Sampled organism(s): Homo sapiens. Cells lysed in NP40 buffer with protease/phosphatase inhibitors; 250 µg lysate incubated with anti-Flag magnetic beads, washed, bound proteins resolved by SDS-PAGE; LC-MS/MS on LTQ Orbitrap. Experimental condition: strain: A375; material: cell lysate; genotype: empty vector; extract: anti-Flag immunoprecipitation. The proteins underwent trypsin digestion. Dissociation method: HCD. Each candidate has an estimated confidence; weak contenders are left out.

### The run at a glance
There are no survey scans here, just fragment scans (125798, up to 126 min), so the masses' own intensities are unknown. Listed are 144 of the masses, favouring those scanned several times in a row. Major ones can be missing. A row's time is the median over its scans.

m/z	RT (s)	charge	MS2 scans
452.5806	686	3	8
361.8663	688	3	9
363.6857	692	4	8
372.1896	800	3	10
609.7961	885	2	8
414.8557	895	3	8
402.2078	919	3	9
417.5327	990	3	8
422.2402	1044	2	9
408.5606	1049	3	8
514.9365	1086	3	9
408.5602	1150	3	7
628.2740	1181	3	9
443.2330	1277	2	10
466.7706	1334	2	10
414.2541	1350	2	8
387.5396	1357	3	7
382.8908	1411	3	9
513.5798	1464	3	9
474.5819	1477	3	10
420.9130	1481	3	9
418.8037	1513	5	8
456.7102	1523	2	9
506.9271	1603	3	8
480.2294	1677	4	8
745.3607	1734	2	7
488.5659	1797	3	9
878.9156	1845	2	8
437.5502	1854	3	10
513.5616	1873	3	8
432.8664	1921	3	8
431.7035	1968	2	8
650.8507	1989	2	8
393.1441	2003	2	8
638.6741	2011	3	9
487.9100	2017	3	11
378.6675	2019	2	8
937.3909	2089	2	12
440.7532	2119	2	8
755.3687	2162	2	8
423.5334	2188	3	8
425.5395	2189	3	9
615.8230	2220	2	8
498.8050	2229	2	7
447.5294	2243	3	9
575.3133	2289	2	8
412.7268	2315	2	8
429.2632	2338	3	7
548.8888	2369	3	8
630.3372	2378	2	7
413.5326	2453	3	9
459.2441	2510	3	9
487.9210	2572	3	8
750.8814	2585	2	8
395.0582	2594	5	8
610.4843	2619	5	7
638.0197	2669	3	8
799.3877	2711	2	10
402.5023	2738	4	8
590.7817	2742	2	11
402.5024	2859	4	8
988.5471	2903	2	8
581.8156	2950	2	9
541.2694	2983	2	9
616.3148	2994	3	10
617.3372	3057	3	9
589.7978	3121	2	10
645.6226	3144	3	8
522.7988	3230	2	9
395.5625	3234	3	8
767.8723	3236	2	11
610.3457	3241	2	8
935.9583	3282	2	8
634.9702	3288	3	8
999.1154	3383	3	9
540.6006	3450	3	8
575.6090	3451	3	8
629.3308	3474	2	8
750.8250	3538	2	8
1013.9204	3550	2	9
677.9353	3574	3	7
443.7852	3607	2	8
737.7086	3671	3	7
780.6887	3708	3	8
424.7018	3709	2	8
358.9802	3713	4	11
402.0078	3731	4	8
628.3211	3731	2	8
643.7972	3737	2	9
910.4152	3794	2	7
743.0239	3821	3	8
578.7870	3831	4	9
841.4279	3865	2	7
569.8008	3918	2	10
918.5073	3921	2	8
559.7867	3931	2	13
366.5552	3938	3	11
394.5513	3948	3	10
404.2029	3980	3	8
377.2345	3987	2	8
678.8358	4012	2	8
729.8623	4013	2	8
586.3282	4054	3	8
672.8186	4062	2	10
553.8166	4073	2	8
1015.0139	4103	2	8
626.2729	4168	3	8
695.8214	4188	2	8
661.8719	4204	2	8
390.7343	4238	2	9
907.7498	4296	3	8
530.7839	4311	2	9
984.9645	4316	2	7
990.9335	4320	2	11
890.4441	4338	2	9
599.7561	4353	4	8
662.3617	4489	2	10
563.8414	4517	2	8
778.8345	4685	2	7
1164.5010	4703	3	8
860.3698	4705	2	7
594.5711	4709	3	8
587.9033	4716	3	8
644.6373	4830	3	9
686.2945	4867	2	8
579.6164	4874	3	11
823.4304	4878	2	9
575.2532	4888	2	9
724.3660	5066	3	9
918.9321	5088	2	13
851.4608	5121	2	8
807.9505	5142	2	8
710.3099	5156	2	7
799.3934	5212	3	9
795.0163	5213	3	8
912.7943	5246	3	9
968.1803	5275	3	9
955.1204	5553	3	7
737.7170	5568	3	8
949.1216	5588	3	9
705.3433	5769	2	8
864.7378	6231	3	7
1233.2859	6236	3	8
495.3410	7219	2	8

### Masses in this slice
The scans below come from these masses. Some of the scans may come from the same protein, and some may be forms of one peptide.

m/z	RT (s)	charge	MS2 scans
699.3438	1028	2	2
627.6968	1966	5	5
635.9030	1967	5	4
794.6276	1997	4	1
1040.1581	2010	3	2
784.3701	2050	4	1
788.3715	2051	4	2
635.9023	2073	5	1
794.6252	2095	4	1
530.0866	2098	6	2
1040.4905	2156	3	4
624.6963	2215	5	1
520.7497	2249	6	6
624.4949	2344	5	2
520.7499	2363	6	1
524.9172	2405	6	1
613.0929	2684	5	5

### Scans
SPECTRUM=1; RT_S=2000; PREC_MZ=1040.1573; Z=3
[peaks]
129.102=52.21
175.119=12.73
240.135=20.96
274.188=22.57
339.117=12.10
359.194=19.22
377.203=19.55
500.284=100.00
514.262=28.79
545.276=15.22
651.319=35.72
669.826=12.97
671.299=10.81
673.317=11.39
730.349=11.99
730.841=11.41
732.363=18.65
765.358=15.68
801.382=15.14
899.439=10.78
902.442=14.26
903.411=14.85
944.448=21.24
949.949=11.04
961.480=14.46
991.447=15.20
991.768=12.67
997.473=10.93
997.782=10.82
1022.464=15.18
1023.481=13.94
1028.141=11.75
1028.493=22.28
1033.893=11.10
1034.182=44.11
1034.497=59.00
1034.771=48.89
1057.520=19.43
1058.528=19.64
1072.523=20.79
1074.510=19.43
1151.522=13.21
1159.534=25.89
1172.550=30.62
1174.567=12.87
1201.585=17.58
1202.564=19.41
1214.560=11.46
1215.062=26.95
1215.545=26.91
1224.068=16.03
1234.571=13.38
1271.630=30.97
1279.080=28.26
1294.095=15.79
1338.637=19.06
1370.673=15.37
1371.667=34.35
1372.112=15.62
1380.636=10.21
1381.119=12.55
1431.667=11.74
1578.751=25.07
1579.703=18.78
Proposed peptide: KETWQQGNTFTC[+57.0215]SVLHEGLHNHHTEK
Confidence: secure
Lower-ranked matches: -
Explained peaks: 1034.497: parent-NH3 3+, 129.102: y1-H2O, 651.319: y5, 514.262: y4, 1279.080: y22-NH3 2+, 1215.062: y21-NH3 2+, 1159.534: y20 2+, 240.135: b2-H2O, 1072.523: y9, 377.203: y3, 1202.564: b10-H2O, 359.194: b3, 1338.637: y11, 1201.585: y10, 1294.095: b22-H2O 2+, 765.358: y6, 1372.112: y23-NH3 2+, 545.276: b4, 801.382: b6, 1023.481: y17 2+, 1234.571: b21 2+, 669.826: y11 2+, 1214.560: y21-H2O 2+, 673.317: b5, 949.949: y16 2+, 899.439: y15 2+, 1380.636: y23 2+

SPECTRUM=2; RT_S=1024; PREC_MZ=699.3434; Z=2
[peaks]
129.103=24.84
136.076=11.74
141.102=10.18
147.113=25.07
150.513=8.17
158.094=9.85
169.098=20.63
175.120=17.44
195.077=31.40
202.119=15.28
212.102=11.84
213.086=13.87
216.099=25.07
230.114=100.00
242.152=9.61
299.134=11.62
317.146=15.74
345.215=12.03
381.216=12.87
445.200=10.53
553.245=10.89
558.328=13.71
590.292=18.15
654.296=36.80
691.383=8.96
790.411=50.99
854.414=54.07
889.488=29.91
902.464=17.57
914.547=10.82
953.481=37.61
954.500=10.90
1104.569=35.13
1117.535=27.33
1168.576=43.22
Proposed peptide: TQSQVSITC[+57.0215]M[+15.9949]VK
Confidence: secure
Lower-ranked matches: -
Explained peaks: 230.114: b2, 854.414: y7, 790.411: y7-CH4SO, 1168.576: y10, 953.481: y8, 654.296: y5, 1104.569: y10-CH4SO, 889.488: y8-CH4SO, 147.113: y1, 216.099: internal-QS, 129.103: y1-H2O, 317.146: b3, 202.119: a2, 213.086: b2-NH3, 212.102: b2-H2O, 299.134: b3-H2O, 553.245: y4, 445.200: b4

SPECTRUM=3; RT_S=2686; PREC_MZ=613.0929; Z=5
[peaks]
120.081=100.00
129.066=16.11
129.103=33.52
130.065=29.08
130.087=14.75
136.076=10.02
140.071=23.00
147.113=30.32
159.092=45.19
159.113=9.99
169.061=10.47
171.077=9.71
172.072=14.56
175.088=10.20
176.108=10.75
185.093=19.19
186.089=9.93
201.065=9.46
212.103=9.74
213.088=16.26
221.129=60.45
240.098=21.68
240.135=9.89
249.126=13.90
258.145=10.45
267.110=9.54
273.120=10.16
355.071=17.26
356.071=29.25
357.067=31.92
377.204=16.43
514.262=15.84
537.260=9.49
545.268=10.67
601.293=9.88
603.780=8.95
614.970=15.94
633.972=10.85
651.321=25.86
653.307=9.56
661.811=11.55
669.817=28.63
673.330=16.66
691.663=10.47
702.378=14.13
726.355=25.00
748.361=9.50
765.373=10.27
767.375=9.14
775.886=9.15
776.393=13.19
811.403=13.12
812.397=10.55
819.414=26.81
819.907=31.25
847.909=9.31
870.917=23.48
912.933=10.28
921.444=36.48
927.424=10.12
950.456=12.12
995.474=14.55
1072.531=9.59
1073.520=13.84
Against scan 1, this peptide measures about 57.02 Da lighter. Recurring here: scan 1's b4, b5, y3, y4, y5, y6, y9 and y11 2+. Shifted by that mass, divided by the ion's charge: scan 1's y15 2+ to 870.917, y16 2+ to 921.444.
Proposed peptide: KETWQQGNTFTCSVLHEGLHNHHTEK
Confidence: secure
Lower-ranked matches: -
Explained peaks: 120.081: imm. F, 159.092: imm. W, 921.444: y16 2+, 129.103: y1-H2O, 147.113: y1, 669.817: y11 2+, 819.414: y14 2+, 651.321: y5, 726.355: y12 2+, 870.917: y15 2+, 673.330: b5, 377.204: y3, 514.262: y4, 130.087: y1-NH3, 172.072: internal-GN, 995.474: b17 2+, 249.126: y4-NH3 2+, 1073.520: b9, 776.393: y13 2+ isotope, 545.268: b4, 258.145: b2, 912.933: y16-NH3 2+, 765.373: y6, 273.120: internal-GNT, 186.089: internal-QG, 240.135: b2-H2O, 601.293: y10 2+, 1072.531: y9, 267.110: internal-HE, 537.260: b9 2+, 775.886: y13 2+, 767.375: y13-NH3 2+

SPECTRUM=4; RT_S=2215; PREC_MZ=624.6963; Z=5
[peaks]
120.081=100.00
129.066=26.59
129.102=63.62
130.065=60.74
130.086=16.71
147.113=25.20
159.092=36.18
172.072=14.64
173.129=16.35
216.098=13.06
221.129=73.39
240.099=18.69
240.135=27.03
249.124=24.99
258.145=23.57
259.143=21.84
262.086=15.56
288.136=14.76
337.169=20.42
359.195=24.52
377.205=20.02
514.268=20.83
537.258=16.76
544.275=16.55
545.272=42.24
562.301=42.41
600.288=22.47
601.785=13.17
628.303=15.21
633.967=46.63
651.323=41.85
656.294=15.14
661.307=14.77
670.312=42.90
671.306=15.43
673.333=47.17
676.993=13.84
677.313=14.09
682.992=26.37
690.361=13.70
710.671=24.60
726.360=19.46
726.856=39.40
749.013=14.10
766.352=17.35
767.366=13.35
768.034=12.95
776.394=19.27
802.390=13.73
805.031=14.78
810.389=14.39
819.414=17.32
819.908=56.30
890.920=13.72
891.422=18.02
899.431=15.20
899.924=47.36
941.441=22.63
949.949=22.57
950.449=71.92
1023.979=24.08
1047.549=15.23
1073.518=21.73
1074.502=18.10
Compared with scan 1, the neutral mass is about 1.00 Da heavier. The peaks in common include that scan's b3, b4, y3, y4 and y5. Moved by the same mass, divided by the ion's charge: scan 1's y6 to 766.352, y11 2+ to 670.312, y15 2+ to 899.924, y16 2+ to 950.449.
Proposed peptide: KETWQQGNTFTC[+57.0215]SVLHEGLHN[+0.9840]HHTEK
Confidence: secure
Lower-ranked matches: -
Explained peaks: 120.081: imm. F, 950.449: y16 2+, 129.102: y1-H2O, 819.908: y14 2+, 899.924: y15 2+, 673.333: b5, 633.967: y16 3+, 670.312: y11 2+, 545.272: b4, 651.323: y5, 726.856: y12 2+, 159.092: imm. W, 240.135: b2-H2O, 682.992: b17 3+, 147.113: y1, 249.124: y4-NH3 2+, 359.195: b3, 1023.979: b17 2+, 258.145: b2, 941.441: y16-H2O 2+, 600.288: y15 3+, 1073.518: b9, 514.268: y4, 337.169: b5 2+, 377.205: y3, 776.394: y13 2+, 1074.502: y18 2+, 891.422: y15-NH3 2+, 766.352: y6, 537.258: b9 2+, 130.086: y1-NH3, 262.086: internal-TC[+57.0215], 661.307: b11 2+, 288.136: internal-TW, 172.072: internal-GN, 890.920: b15 2+, 601.785: y10 2+, 216.098: internal-NT

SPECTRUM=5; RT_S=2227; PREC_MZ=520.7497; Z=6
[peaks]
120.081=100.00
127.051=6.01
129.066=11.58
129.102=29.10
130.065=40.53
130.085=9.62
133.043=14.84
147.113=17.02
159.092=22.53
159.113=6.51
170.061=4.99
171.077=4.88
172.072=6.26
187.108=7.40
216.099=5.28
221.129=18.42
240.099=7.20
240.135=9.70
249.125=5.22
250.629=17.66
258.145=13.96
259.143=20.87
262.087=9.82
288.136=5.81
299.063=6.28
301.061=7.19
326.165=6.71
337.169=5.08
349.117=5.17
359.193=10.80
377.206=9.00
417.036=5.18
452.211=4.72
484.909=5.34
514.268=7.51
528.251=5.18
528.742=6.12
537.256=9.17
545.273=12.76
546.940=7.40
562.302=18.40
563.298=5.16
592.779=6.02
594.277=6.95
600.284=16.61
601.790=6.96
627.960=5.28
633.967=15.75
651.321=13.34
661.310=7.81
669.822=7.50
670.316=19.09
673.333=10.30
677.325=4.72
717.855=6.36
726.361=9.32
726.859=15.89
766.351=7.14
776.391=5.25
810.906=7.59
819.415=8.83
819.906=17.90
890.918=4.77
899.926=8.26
The same neutral mass as scan 4, in a different charge state and at about the same time. Shared peaks include scan 4's y10 2+, y11 2+, y12 2+, y13 2+, y14 2+, y15 2+, y15 3+ and y16 3+.
Proposed peptide: KETWQQGNTFTC[+57.0215]SVLHEGLHN[+0.9840]HHTEK
Confidence: secure
Lower-ranked matches: -
Explained peaks: 120.081: imm. F, 129.102: y1-H2O, 159.092: imm. W, 670.316: y11 2+, 819.906: y14 2+, 147.113: y1, 600.284: y15 3+, 726.859: y12 2+, 633.967: y16 3+, 133.043: imm. C(cam), 258.145: b2, 651.321: y5, 545.273: b4, 359.193: b3, 673.333: b5, 262.087: internal-TC[+57.0215], 240.135: b2-H2O, 130.085: y1-NH3, 537.256: b9 2+, 377.206: y3, 899.926: y15 2+, 661.310: b11 2+, 810.906: y14-H2O 2+, 514.268: y4, 187.108: internal-SV, 546.940: y14 3+, 766.351: y6, 601.790: y10 2+, 326.165: y5 2+, 159.113: internal-SV-CO, 717.855: y12-H2O 2+, 172.072: internal-GN, 528.742: b9-NH3 2+, 592.779: y10-H2O 2+, 288.136: internal-TW, 484.909: y12 3+, 216.099: internal-NT, 776.391: y13 2+, 249.125: y4-NH3 2+, 528.251: b4-NH3, 349.117: internal-TC[+57.0215]S, 337.169: b5 2+, 890.918: b15 2+, 452.211: y7 2+

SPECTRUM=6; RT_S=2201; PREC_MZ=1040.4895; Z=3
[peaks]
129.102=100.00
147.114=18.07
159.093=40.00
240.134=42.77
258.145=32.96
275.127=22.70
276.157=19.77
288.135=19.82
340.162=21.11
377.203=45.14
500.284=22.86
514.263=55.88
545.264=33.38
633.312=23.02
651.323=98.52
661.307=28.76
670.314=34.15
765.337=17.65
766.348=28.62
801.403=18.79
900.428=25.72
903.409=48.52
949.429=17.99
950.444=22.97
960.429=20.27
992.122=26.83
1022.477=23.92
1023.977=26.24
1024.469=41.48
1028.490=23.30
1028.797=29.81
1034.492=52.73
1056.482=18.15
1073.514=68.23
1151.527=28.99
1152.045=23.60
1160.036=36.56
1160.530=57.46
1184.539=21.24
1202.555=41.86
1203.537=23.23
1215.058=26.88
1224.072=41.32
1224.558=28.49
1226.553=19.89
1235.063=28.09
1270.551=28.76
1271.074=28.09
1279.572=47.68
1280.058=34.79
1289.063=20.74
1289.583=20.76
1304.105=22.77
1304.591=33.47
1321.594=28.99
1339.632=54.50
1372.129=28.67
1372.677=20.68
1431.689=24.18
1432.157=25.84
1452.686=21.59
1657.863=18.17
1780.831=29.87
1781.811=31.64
The same neutral mass as scan 4, at another charge and at about the same time. The peaks in common include scan 4's b17 2+, y1, y3, y4, y5, y6, y11 2+ and y16 2+.
Proposed peptide: KETWQQGNTFTC[+57.0215]SVLHEGLHN[+0.9840]HHTEK
Confidence: secure
Lower-ranked matches: -
Explained peaks: 129.102: y1-H2O, 651.323: y5, 1073.514: b9, 1160.530: y20 2+ isotope, 514.263: y4, 1339.632: y11, 1034.492: parent-H2O 3+, 903.409: y7, 1279.572: y22-NH3 2+, 377.203: y3, 240.134: b2-H2O, 1202.555: y10, 1024.469: b17 2+ isotope, 1224.072: y21 2+, 159.093: imm. W, 1160.036: y20 2+, 670.314: y11 2+, 1304.591: b11-NH3, 545.264: b4, 258.145: b2, 1781.811: y15-NH3, 1780.831: b15, 1151.527: y20-NH3 2+, 1321.594: b11, 661.307: b11 2+, 1372.129: b23 2+, 766.348: y6, 1235.063: b21 2+, 1215.058: y21-H2O 2+, 1023.977: b17 2+, 1203.537: b10-NH3, 633.312: y5-H2O, 950.444: y16 2+, 275.127: internal-HH, 1452.686: y12, 1184.539: y10-H2O, 1226.553: b21-NH3 2+, 288.135: internal-TW, 276.157: y2, 801.403: b6, 1056.482: b9-NH3, 147.114: y1

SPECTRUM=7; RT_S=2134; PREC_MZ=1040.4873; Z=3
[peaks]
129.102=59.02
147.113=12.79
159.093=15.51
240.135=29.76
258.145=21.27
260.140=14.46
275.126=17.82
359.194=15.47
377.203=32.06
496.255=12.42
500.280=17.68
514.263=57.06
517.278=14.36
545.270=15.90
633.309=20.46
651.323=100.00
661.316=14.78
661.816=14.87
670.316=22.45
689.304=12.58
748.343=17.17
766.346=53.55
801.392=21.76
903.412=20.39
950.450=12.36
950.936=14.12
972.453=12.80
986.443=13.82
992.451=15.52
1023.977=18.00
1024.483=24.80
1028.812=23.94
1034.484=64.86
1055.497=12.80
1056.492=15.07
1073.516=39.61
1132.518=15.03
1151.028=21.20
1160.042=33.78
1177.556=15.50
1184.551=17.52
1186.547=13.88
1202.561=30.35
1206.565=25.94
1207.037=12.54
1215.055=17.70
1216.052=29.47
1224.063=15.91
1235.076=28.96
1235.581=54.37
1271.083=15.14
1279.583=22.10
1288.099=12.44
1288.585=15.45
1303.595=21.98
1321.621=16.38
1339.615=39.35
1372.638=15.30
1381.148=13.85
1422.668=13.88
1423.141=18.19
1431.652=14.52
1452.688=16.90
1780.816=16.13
The same neutral mass as scan 4, in a different charge state. Recurring here: scan 4's b17 2+, y1, y3, y4, y5, y6, y11 2+ and y16 2+.
Proposed peptide: KETWQQGNTFTC[+57.0215]SVLHEGLHN[+0.9840]HHTEK
Confidence: secure
Lower-ranked matches: -
Explained peaks: 651.323: y5, 1034.484: parent-H2O 3+, 129.102: y1-H2O, 514.263: y4, 1235.581: b21 2+ isotope, 766.346: y6, 1073.516: b9, 1339.615: y11, 1160.042: y20 2+, 377.203: y3, 1202.561: y10, 240.135: b2-H2O, 1235.076: b21 2+, 1024.483: b17 2+ isotope, 670.316: y11 2+, 1279.583: y22-NH3 2+, 1303.595: b22 2+, 801.392: b6, 258.145: b2, 1151.028: y20-H2O 2+, 633.309: y5-H2O, 903.412: y7, 1423.141: y24-NH3 2+, 1023.977: b17 2+, 275.126: internal-HH, 1215.055: y21-H2O 2+, 1184.551: y10-H2O, 748.343: y6-H2O, 1452.688: y12, 1321.621: b11, 1780.816: b15, 1224.063: y21 2+, 545.270: b4, 159.093: imm. W, 1177.556: b20 2+, 359.194: b3, 1372.638: y23-NH3 2+, 1056.492: b9-NH3, 661.816: b11 2+ isotope, 661.316: b11 2+, 1431.652: y24 2+, 517.278: a4, 950.936: b16-NH3 2+, 1422.668: b24 2+, 1381.148: y23 2+, 972.453: b8, 1055.497: b9-H2O, 147.113: y1, 1288.099: y22 2+, 496.255: y4-H2O, 950.450: y16 2+

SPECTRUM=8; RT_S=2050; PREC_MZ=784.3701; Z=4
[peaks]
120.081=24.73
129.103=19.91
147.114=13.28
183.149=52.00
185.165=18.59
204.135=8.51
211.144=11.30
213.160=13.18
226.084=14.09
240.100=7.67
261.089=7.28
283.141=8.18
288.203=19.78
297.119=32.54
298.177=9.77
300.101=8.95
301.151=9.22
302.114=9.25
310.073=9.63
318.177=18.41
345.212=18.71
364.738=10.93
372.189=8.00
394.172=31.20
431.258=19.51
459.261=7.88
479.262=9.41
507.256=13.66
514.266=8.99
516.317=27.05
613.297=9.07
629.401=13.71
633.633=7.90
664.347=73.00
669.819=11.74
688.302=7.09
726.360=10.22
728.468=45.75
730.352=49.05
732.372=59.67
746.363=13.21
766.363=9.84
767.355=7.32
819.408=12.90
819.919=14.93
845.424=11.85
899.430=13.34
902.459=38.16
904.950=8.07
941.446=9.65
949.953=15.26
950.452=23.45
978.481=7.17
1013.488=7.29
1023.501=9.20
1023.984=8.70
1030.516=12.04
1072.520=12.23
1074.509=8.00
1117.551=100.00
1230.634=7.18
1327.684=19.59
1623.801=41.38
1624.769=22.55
Proposed peptide: KETW[+15.9949]QQGNTFTC[+57.0215]SVLHEGLHNHHTEK
Confidence: outside chance
Lower-ranked matches: -
Explained peaks: 120.081: imm. F, 950.452: y16 2+ isotope, 129.103: y1-H2O, 949.953: y16 2+, 899.430: y15 2+, 147.114: y1, 819.408: y14 2+, 1072.520: y9, 669.819: y11 2+, 726.360: y12 2+, 941.446: y16-NH3 2+, 1023.501: y17 2+, 514.266: y4, 633.633: y16 3+, 688.302: b17 3+

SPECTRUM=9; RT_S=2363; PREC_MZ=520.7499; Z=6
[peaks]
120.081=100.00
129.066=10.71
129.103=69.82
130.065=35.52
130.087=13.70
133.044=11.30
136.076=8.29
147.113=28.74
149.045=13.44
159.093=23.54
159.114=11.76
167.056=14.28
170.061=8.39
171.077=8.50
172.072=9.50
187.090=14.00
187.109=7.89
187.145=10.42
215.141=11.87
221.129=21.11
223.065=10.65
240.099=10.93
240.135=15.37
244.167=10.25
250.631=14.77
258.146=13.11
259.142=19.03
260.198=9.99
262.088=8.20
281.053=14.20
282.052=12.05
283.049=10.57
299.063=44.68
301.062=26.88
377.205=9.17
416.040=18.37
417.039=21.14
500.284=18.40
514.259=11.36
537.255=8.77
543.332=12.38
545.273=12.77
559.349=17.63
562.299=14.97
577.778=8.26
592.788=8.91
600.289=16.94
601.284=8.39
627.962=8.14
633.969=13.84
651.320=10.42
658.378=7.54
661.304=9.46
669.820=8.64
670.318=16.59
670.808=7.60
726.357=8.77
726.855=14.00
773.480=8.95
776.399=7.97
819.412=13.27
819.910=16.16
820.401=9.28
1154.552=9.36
Proposed peptide: KETWQQGNTFTC[+57.0215]SVLHEGLHNHHTEK at M+1
Confidence: probable
Lower-ranked matches: -
Explained peaks: 120.081: imm. F, 129.103: y1-H2O, 147.113: y1, 159.093: imm. W, 670.318: y11 2+ isotope, 819.910: y14 2+ isotope, 240.135: b2-H2O, 726.855: y12 2+ isotope, 130.087: y1-NH3, 819.412: y14 2+, 258.146: b2, 545.273: b4, 514.259: y4, 133.044: imm. C(cam), 651.320: y5, 377.205: y3, 537.255: b9 2+, 726.357: y12 2+, 669.820: y11 2+, 601.284: y10 2+

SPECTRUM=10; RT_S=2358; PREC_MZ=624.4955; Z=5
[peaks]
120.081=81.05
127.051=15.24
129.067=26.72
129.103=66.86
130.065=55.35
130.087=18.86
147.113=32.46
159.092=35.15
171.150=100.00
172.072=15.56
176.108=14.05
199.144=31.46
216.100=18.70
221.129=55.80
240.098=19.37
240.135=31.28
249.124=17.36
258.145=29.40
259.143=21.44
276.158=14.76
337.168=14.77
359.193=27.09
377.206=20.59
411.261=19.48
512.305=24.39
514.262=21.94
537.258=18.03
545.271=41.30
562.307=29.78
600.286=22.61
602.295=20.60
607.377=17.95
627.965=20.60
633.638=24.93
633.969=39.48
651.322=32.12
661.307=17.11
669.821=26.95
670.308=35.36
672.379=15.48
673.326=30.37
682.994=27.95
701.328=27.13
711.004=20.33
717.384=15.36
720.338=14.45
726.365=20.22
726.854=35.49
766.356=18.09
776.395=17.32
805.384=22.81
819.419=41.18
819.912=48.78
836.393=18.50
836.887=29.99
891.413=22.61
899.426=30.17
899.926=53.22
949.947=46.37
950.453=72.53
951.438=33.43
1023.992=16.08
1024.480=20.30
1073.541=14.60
The same neutral mass as scan 1, at another charge, but 6 min later. Shared peaks include that scan's b4, b5, y3, y4, y5, y11 2+, y15 2+ and y16 2+.
Proposed peptide: KETWQQGNTFTC[+57.0215]SVLHEGLHNHHTEK
Confidence: probable
Lower-ranked matches: -
Explained peaks: 120.081: imm. F, 950.453: b16-H2O 2+, 129.103: y1-H2O, 899.926: y15 2+ isotope, 949.947: y16 2+, 545.271: b4, 819.419: y14 2+, 633.969: y16 3+ isotope, 159.092: imm. W, 147.113: y1, 651.322: y5, 240.135: b2-H2O, 673.326: b5, 899.426: y15 2+, 258.145: b2, 682.994: b17 3+, 359.193: b3, 669.821: y11 2+, 633.638: y16 3+, 514.262: y4, 377.206: y3, 726.365: y12 2+, 130.087: y1-NH3, 216.100: internal-NT, 537.258: b9 2+, 249.124: y4-NH3 2+, 661.307: b11 2+, 172.072: internal-GN, 337.168: b5 2+, 276.158: y2

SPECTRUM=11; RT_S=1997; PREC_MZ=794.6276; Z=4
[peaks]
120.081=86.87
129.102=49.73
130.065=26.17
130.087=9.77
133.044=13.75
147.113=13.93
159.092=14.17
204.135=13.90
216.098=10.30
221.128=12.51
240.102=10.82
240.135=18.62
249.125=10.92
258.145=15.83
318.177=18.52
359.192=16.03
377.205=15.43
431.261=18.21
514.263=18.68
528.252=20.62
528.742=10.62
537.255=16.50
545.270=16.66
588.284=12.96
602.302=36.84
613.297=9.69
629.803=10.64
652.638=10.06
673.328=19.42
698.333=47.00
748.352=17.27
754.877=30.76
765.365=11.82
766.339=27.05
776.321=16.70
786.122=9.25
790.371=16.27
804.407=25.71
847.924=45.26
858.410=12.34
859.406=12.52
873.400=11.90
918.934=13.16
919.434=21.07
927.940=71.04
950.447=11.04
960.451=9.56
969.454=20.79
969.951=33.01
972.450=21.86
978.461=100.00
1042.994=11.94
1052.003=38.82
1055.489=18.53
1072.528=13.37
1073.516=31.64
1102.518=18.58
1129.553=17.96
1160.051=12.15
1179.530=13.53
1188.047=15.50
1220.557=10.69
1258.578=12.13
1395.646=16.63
Compared with scan 1, the neutral mass is about 57.03 Da heavier. The peaks in common include that scan's b3, b4, b5, y3, y4 and y6. Shifted by that mass, divided by the ion's charge: that scan's b6 to 858.410 (b7 here), y9 to 1129.553, y11 to 1395.646, y11 2+ to 698.333, y15 2+ to 927.940.
Proposed peptide: KETWQQGNTFTC[+57.0215]SVLHEGLH[+57.0215]NHHTEK
Confidence: favoured
Lower-ranked matches: KETWQQGNTFTC[+57.0215]SVLHE[+57.0215]GLHNHHTEK [outside chance]
Explained peaks under the best match: 978.461: y16 2+, 120.081: imm. F, 927.940: y15 2+, 129.102: y1-H2O, 698.333: y11 2+, 847.924: y14 2+, 1052.003: y17 2+, 969.951: y16-NH3 2+, 1073.516: b9, 754.877: y12 2+, 804.407: y13 2+, 972.450: b8, 919.434: y15-NH3 2+, 969.454: y16-H2O 2+, 528.252: b4-NH3, 673.328: b5, 514.263: y4, 240.135: b2-H2O, 1102.518: y18 2+, 1055.489: b9-H2O, 1129.553: y9, 776.321: b13-NH3 2+, 545.270: b4, 1395.646: y11, 537.255: b9 2+, 790.371: parent-NH3 4+, 359.192: b3, 258.145: b2, 1188.047: y20 2+, 377.205: y3, 159.092: imm. W, 147.113: y1, 133.044: imm. C(cam), 1179.530: y20-NH3 2+, 1072.528: y8, 918.934: y15-H2O 2+, 859.406: b7 isotope, 858.410: b7, 1258.578: y10, 1042.994: y17-H2O 2+, 765.365: y6, 950.447: b16-H2O 2+, 249.125: y4-NH3 2+, 1220.557: b10, 629.803: y10 2+, 528.742: b9-NH3 2+, 216.098: internal-NT, 652.638: y16 3+, 130.087: y1-NH3

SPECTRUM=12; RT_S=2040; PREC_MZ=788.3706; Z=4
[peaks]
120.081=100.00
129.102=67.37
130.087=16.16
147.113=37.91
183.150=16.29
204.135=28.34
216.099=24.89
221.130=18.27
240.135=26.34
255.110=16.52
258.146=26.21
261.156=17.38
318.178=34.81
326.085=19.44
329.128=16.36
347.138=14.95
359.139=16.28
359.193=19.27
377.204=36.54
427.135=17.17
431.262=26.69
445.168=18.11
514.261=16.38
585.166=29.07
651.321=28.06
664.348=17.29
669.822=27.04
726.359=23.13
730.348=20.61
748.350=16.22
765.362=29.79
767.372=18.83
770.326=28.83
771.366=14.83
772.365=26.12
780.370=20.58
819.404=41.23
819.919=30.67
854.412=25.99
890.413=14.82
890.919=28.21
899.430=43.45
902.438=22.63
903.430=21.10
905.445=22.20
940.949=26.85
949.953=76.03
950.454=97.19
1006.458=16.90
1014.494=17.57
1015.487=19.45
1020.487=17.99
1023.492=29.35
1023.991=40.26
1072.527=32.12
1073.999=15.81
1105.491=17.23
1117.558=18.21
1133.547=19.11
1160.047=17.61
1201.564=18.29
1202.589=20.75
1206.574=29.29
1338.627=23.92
Compared with scan 1, this peptide measures about 32.00 Da heavier. Recurring here: scan 1's y6, y9, y10, y11, y11 2+, y15 2+, y16 2+ and y17 2+.
Proposed peptide: KETW[+31.9898]QQGNTFTC[+57.0215]SVLHEGLHNHHTEK
Confidence: probable
Lower-ranked matches: -
Explained peaks: 120.081: imm. F, 950.454: y16 2+ isotope, 949.953: y16 2+, 129.102: y1-H2O, 899.430: y15 2+, 819.404: y14 2+, 1023.991: y17 2+ isotope, 147.113: y1, 377.204: y3, 1072.527: y9, 765.362: y6, 1023.492: y17 2+, 890.919: y15-NH3 2+, 651.321: y5, 669.822: y11 2+, 940.949: y16-H2O 2+, 240.135: b2-H2O, 258.146: b2, 216.099: internal-NT, 1338.627: y11, 726.359: y12 2+, 902.438: y7, 1015.487: y8, 359.193: b3, 767.372: y13-NH3 2+, 1201.564: y10, 1014.494: y17-H2O 2+, 1105.491: b9, 514.261: y4, 748.350: y6-NH3, 130.087: y1-NH3, 1073.999: y18 2+, 347.138: internal-W[+31.9898]Q, 890.413: b7

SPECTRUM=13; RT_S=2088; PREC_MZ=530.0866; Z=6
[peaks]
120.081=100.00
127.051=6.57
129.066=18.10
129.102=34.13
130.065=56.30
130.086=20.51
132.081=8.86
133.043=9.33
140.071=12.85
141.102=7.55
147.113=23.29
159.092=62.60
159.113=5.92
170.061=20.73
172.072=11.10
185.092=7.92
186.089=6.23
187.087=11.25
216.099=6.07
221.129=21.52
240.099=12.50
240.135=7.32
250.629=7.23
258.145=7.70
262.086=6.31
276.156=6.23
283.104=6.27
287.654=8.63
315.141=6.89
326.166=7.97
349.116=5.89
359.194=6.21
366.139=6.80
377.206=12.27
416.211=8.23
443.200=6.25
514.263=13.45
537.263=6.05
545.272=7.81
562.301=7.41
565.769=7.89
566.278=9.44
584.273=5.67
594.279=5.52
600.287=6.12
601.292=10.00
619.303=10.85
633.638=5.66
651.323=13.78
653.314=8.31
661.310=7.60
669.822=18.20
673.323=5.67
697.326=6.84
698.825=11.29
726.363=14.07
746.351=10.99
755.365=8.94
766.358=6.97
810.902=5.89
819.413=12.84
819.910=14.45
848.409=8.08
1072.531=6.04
Proposed peptide: no peptide assigned

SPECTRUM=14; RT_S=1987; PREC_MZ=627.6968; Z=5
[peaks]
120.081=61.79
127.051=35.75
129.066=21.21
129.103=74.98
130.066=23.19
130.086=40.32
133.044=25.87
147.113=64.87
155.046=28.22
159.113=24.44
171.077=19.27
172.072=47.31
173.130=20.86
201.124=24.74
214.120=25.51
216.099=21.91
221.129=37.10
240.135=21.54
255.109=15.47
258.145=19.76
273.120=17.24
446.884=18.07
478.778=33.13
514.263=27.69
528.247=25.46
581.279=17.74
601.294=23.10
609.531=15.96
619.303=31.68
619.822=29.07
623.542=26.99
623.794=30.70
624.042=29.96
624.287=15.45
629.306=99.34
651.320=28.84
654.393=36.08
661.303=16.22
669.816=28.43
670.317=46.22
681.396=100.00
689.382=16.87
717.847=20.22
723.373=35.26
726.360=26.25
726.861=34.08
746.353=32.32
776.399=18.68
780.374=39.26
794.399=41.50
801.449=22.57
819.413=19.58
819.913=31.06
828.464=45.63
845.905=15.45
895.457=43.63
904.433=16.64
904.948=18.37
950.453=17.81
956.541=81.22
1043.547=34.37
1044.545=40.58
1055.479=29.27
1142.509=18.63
Proposed peptide: no confident match

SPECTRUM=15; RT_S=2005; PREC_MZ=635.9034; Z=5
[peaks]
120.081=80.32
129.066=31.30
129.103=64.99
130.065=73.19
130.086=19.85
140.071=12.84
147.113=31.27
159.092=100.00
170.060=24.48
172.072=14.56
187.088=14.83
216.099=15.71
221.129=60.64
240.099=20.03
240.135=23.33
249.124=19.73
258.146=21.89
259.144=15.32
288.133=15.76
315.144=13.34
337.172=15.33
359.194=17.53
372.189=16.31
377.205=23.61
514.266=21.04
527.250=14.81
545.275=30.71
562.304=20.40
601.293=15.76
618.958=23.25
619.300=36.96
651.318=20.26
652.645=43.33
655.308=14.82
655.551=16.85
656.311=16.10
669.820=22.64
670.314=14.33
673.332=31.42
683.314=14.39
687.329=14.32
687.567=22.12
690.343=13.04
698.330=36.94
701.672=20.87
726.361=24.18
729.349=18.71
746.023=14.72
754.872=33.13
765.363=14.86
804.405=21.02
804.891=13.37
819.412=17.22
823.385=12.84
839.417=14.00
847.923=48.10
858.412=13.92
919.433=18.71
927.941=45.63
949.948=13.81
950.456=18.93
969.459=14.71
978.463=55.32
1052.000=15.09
Proposed peptide: KETWQQGNTFTC[+57.0215]SVLH[+57.0215]EGLHNHHTEK
Confidence: uncertain
Lower-ranked matches: KETWQQGNTFTC[+57.0215]SVLHEGLH[+57.0215]NHHTEK [outside chance]; KETWQQGNTFTC[+57.0215]SVLHE[+57.0215]GLHNHHTEK [outside chance]
Explained peaks under the best match: 159.092: imm. W, 120.081: imm. F, 129.103: y1-H2O, 978.463: y16 2+, 847.923: y14 2+, 927.941: y15 2+, 652.645: y16 3+, 698.330: y11 2+, 754.872: y12 2+, 673.332: b5, 147.113: y1, 545.275: b4, 377.205: y3, 240.135: b2-H2O, 618.958: y15 3+, 258.146: b2, 514.266: y4, 804.405: y13 2+, 701.672: y17 3+, 651.318: y5, 130.086: y1-NH3, 249.124: y4-NH3 2+, 919.433: y15-NH3 2+, 359.194: b3, 656.311: b5-NH3, 288.133: internal-TW, 601.293: y10 2+, 216.099: internal-NT, 337.172: b5 2+, 1052.000: y17 2+, 765.363: y6, 969.459: y16-H2O 2+, 172.072: internal-GN, 839.417: y14-NH3 2+, 858.412: b7, 315.144: internal-WQ

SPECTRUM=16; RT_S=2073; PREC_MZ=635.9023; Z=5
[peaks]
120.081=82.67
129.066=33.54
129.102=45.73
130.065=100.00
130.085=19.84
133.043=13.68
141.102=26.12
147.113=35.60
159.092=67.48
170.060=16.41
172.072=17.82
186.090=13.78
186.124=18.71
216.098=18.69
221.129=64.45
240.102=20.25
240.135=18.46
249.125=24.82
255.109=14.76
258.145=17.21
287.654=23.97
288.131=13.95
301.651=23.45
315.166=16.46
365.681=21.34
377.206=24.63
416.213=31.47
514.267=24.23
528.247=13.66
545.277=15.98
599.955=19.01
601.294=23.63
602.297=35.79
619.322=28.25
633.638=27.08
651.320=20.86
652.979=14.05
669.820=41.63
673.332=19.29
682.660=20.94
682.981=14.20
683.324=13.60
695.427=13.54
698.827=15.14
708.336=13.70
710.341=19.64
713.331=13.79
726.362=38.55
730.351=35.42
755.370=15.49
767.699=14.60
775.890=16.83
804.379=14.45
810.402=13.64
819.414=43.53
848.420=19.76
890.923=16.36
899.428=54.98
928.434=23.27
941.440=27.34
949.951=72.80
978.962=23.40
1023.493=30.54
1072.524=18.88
Relative to scan 1, the neutral mass is about 57.03 Da heavier. Recurring here: that scan's y3, y4, y5, y9, y11 2+, y15 2+, y16 2+ and y17 2+. Moved by the same mass: that scan's b3 to 416.213, b4 to 602.297, b5 to 730.351.
Proposed peptide: [+57.0215]-KETWQQGNTFTC[+57.0215]SVLHEGLHNHHTEK
Confidence: probable
Lower-ranked matches: -
Explained peaks: 120.081: imm. F, 949.951: y16 2+, 159.092: imm. W, 899.428: y15 2+, 129.102: y1-H2O, 819.414: y14 2+, 669.820: y11 2+, 726.362: y12 2+, 602.297: b4, 147.113: y1, 730.351: b5, 416.213: b3, 1023.493: y17 2+, 941.440: y16-NH3 2+, 633.638: y16 3+, 249.125: y4-NH3 2+, 377.206: y3, 514.267: y4, 601.294: y10 2+, 301.651: b4 2+, 978.962: b16-H2O 2+, 365.681: b5 2+, 682.660: y17 3+, 651.320: y5, 130.085: y1-NH3, 599.955: y15 3+, 1072.524: y9, 186.124: b1, 216.098: internal-NT, 172.072: internal-GN, 258.145: y2-H2O, 775.890: y13 2+, 315.166: b2, 890.923: y15-NH3 2+, 804.379: b20 3+, 713.331: b5-NH3, 133.043: imm. C(cam), 810.402: y14-H2O 2+

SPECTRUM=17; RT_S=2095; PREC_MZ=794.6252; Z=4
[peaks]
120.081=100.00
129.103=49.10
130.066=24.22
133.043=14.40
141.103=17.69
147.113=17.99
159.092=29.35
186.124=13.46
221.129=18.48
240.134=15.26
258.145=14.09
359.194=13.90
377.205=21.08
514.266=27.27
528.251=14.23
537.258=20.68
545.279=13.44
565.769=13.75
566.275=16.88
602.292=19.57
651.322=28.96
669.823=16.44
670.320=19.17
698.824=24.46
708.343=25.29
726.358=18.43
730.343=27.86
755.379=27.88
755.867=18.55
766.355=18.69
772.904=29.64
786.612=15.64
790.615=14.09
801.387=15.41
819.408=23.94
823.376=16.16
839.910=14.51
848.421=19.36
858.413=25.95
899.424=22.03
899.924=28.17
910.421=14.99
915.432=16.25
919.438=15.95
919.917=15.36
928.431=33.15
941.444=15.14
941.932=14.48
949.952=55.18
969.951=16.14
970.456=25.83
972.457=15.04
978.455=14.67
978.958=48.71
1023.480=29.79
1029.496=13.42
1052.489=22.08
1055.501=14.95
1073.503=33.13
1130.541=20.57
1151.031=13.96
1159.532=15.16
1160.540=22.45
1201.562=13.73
Proposed peptide: [+57.0215]-KETWQQGNTFTC[+57.0215]SVLHEGLHNHHTEK
Confidence: uncertain
Lower-ranked matches: K[+57.0215]ETWQQGNTFTC[+57.0215]SVLHEGLHNHHTEK [outside chance]
Explained peaks under the best match: 120.081: imm. F, 949.952: y16 2+, 129.103: y1-H2O, 978.958: b16-H2O 2+, 1023.480: y17 2+, 159.092: imm. W, 651.322: y5, 899.924: y15 2+ isotope, 730.343: b5, 514.266: y4, 858.413: b6, 130.066: y2-NH3 2+, 819.408: y14 2+, 1052.489: b17 2+, 899.424: y15 2+, 377.205: y3, 1130.541: b9, 602.292: b4, 670.320: y11 2+ isotope, 726.358: y12 2+, 147.113: y1, 566.275: b9 2+ isotope, 669.823: y11 2+, 915.432: b7, 919.438: b15 2+, 1159.532: y20 2+, 941.444: y16-NH3 2+, 910.421: b15-H2O 2+, 1055.501: y9-NH3, 133.043: imm. C(cam), 528.251: y9-NH3 2+, 258.145: y2-H2O, 1151.031: y20-NH3 2+, 359.194: y3-H2O, 565.769: b9 2+, 1201.562: y10, 186.124: b1

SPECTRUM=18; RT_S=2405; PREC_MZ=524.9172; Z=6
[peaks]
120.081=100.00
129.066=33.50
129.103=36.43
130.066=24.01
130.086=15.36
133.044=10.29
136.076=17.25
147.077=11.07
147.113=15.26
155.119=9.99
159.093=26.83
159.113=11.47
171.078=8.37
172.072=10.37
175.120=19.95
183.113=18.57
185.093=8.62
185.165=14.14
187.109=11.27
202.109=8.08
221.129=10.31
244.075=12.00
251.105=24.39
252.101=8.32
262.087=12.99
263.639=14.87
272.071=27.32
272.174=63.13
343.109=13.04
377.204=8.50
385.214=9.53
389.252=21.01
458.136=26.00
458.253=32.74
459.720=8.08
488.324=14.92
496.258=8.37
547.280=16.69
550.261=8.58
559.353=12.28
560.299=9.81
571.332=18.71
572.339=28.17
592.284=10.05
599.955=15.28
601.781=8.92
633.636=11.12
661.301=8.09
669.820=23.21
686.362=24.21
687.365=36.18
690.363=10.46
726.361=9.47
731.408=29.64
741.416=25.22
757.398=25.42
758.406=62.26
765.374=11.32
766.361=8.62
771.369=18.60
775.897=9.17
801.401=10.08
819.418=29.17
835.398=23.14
Proposed peptide: no reliable match

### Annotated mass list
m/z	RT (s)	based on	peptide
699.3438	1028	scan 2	TQSQVSITC[+57.0215]M[+15.9949]VK
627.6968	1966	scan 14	no label
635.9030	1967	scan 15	KETWQQGNTFTC[+57.0215]SVLH[+57.0215]EGLHNHHTEK (only a guess)
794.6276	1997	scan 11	KETWQQGNTFTC[+57.0215]SVLHEGLH[+57.0215]NHHTEK (uncertain)
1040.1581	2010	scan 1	KETWQQGNTFTC[+57.0215]SVLHEGLHNHHTEK
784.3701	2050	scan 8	KETW[+15.9949]QQGNTFTC[+57.0215]SVLHEGLHNHHTEK (only a guess)
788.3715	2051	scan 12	KETW[+31.9898]QQGNTFTC[+57.0215]SVLHEGLHNHHTEK
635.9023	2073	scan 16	[+57.0215]-KETWQQGNTFTC[+57.0215]SVLHEGLHNHHTEK
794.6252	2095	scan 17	[+57.0215]-KETWQQGNTFTC[+57.0215]SVLHEGLHNHHTEK (only a guess)
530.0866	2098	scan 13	no label
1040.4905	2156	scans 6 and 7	KETWQQGNTFTC[+57.0215]SVLHEGLHN[+0.9840]HHTEK
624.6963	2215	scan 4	KETWQQGNTFTC[+57.0215]SVLHEGLHN[+0.9840]HHTEK
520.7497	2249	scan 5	KETWQQGNTFTC[+57.0215]SVLHEGLHN[+0.9840]HHTEK
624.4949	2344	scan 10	KETWQQGNTFTC[+57.0215]SVLHEGLHNHHTEK
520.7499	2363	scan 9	KETWQQGNTFTC[+57.0215]SVLHEGLHNHHTEK at M+1
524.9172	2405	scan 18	no label
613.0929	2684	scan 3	KETWQQGNTFTCSVLHEGLHNHHTEK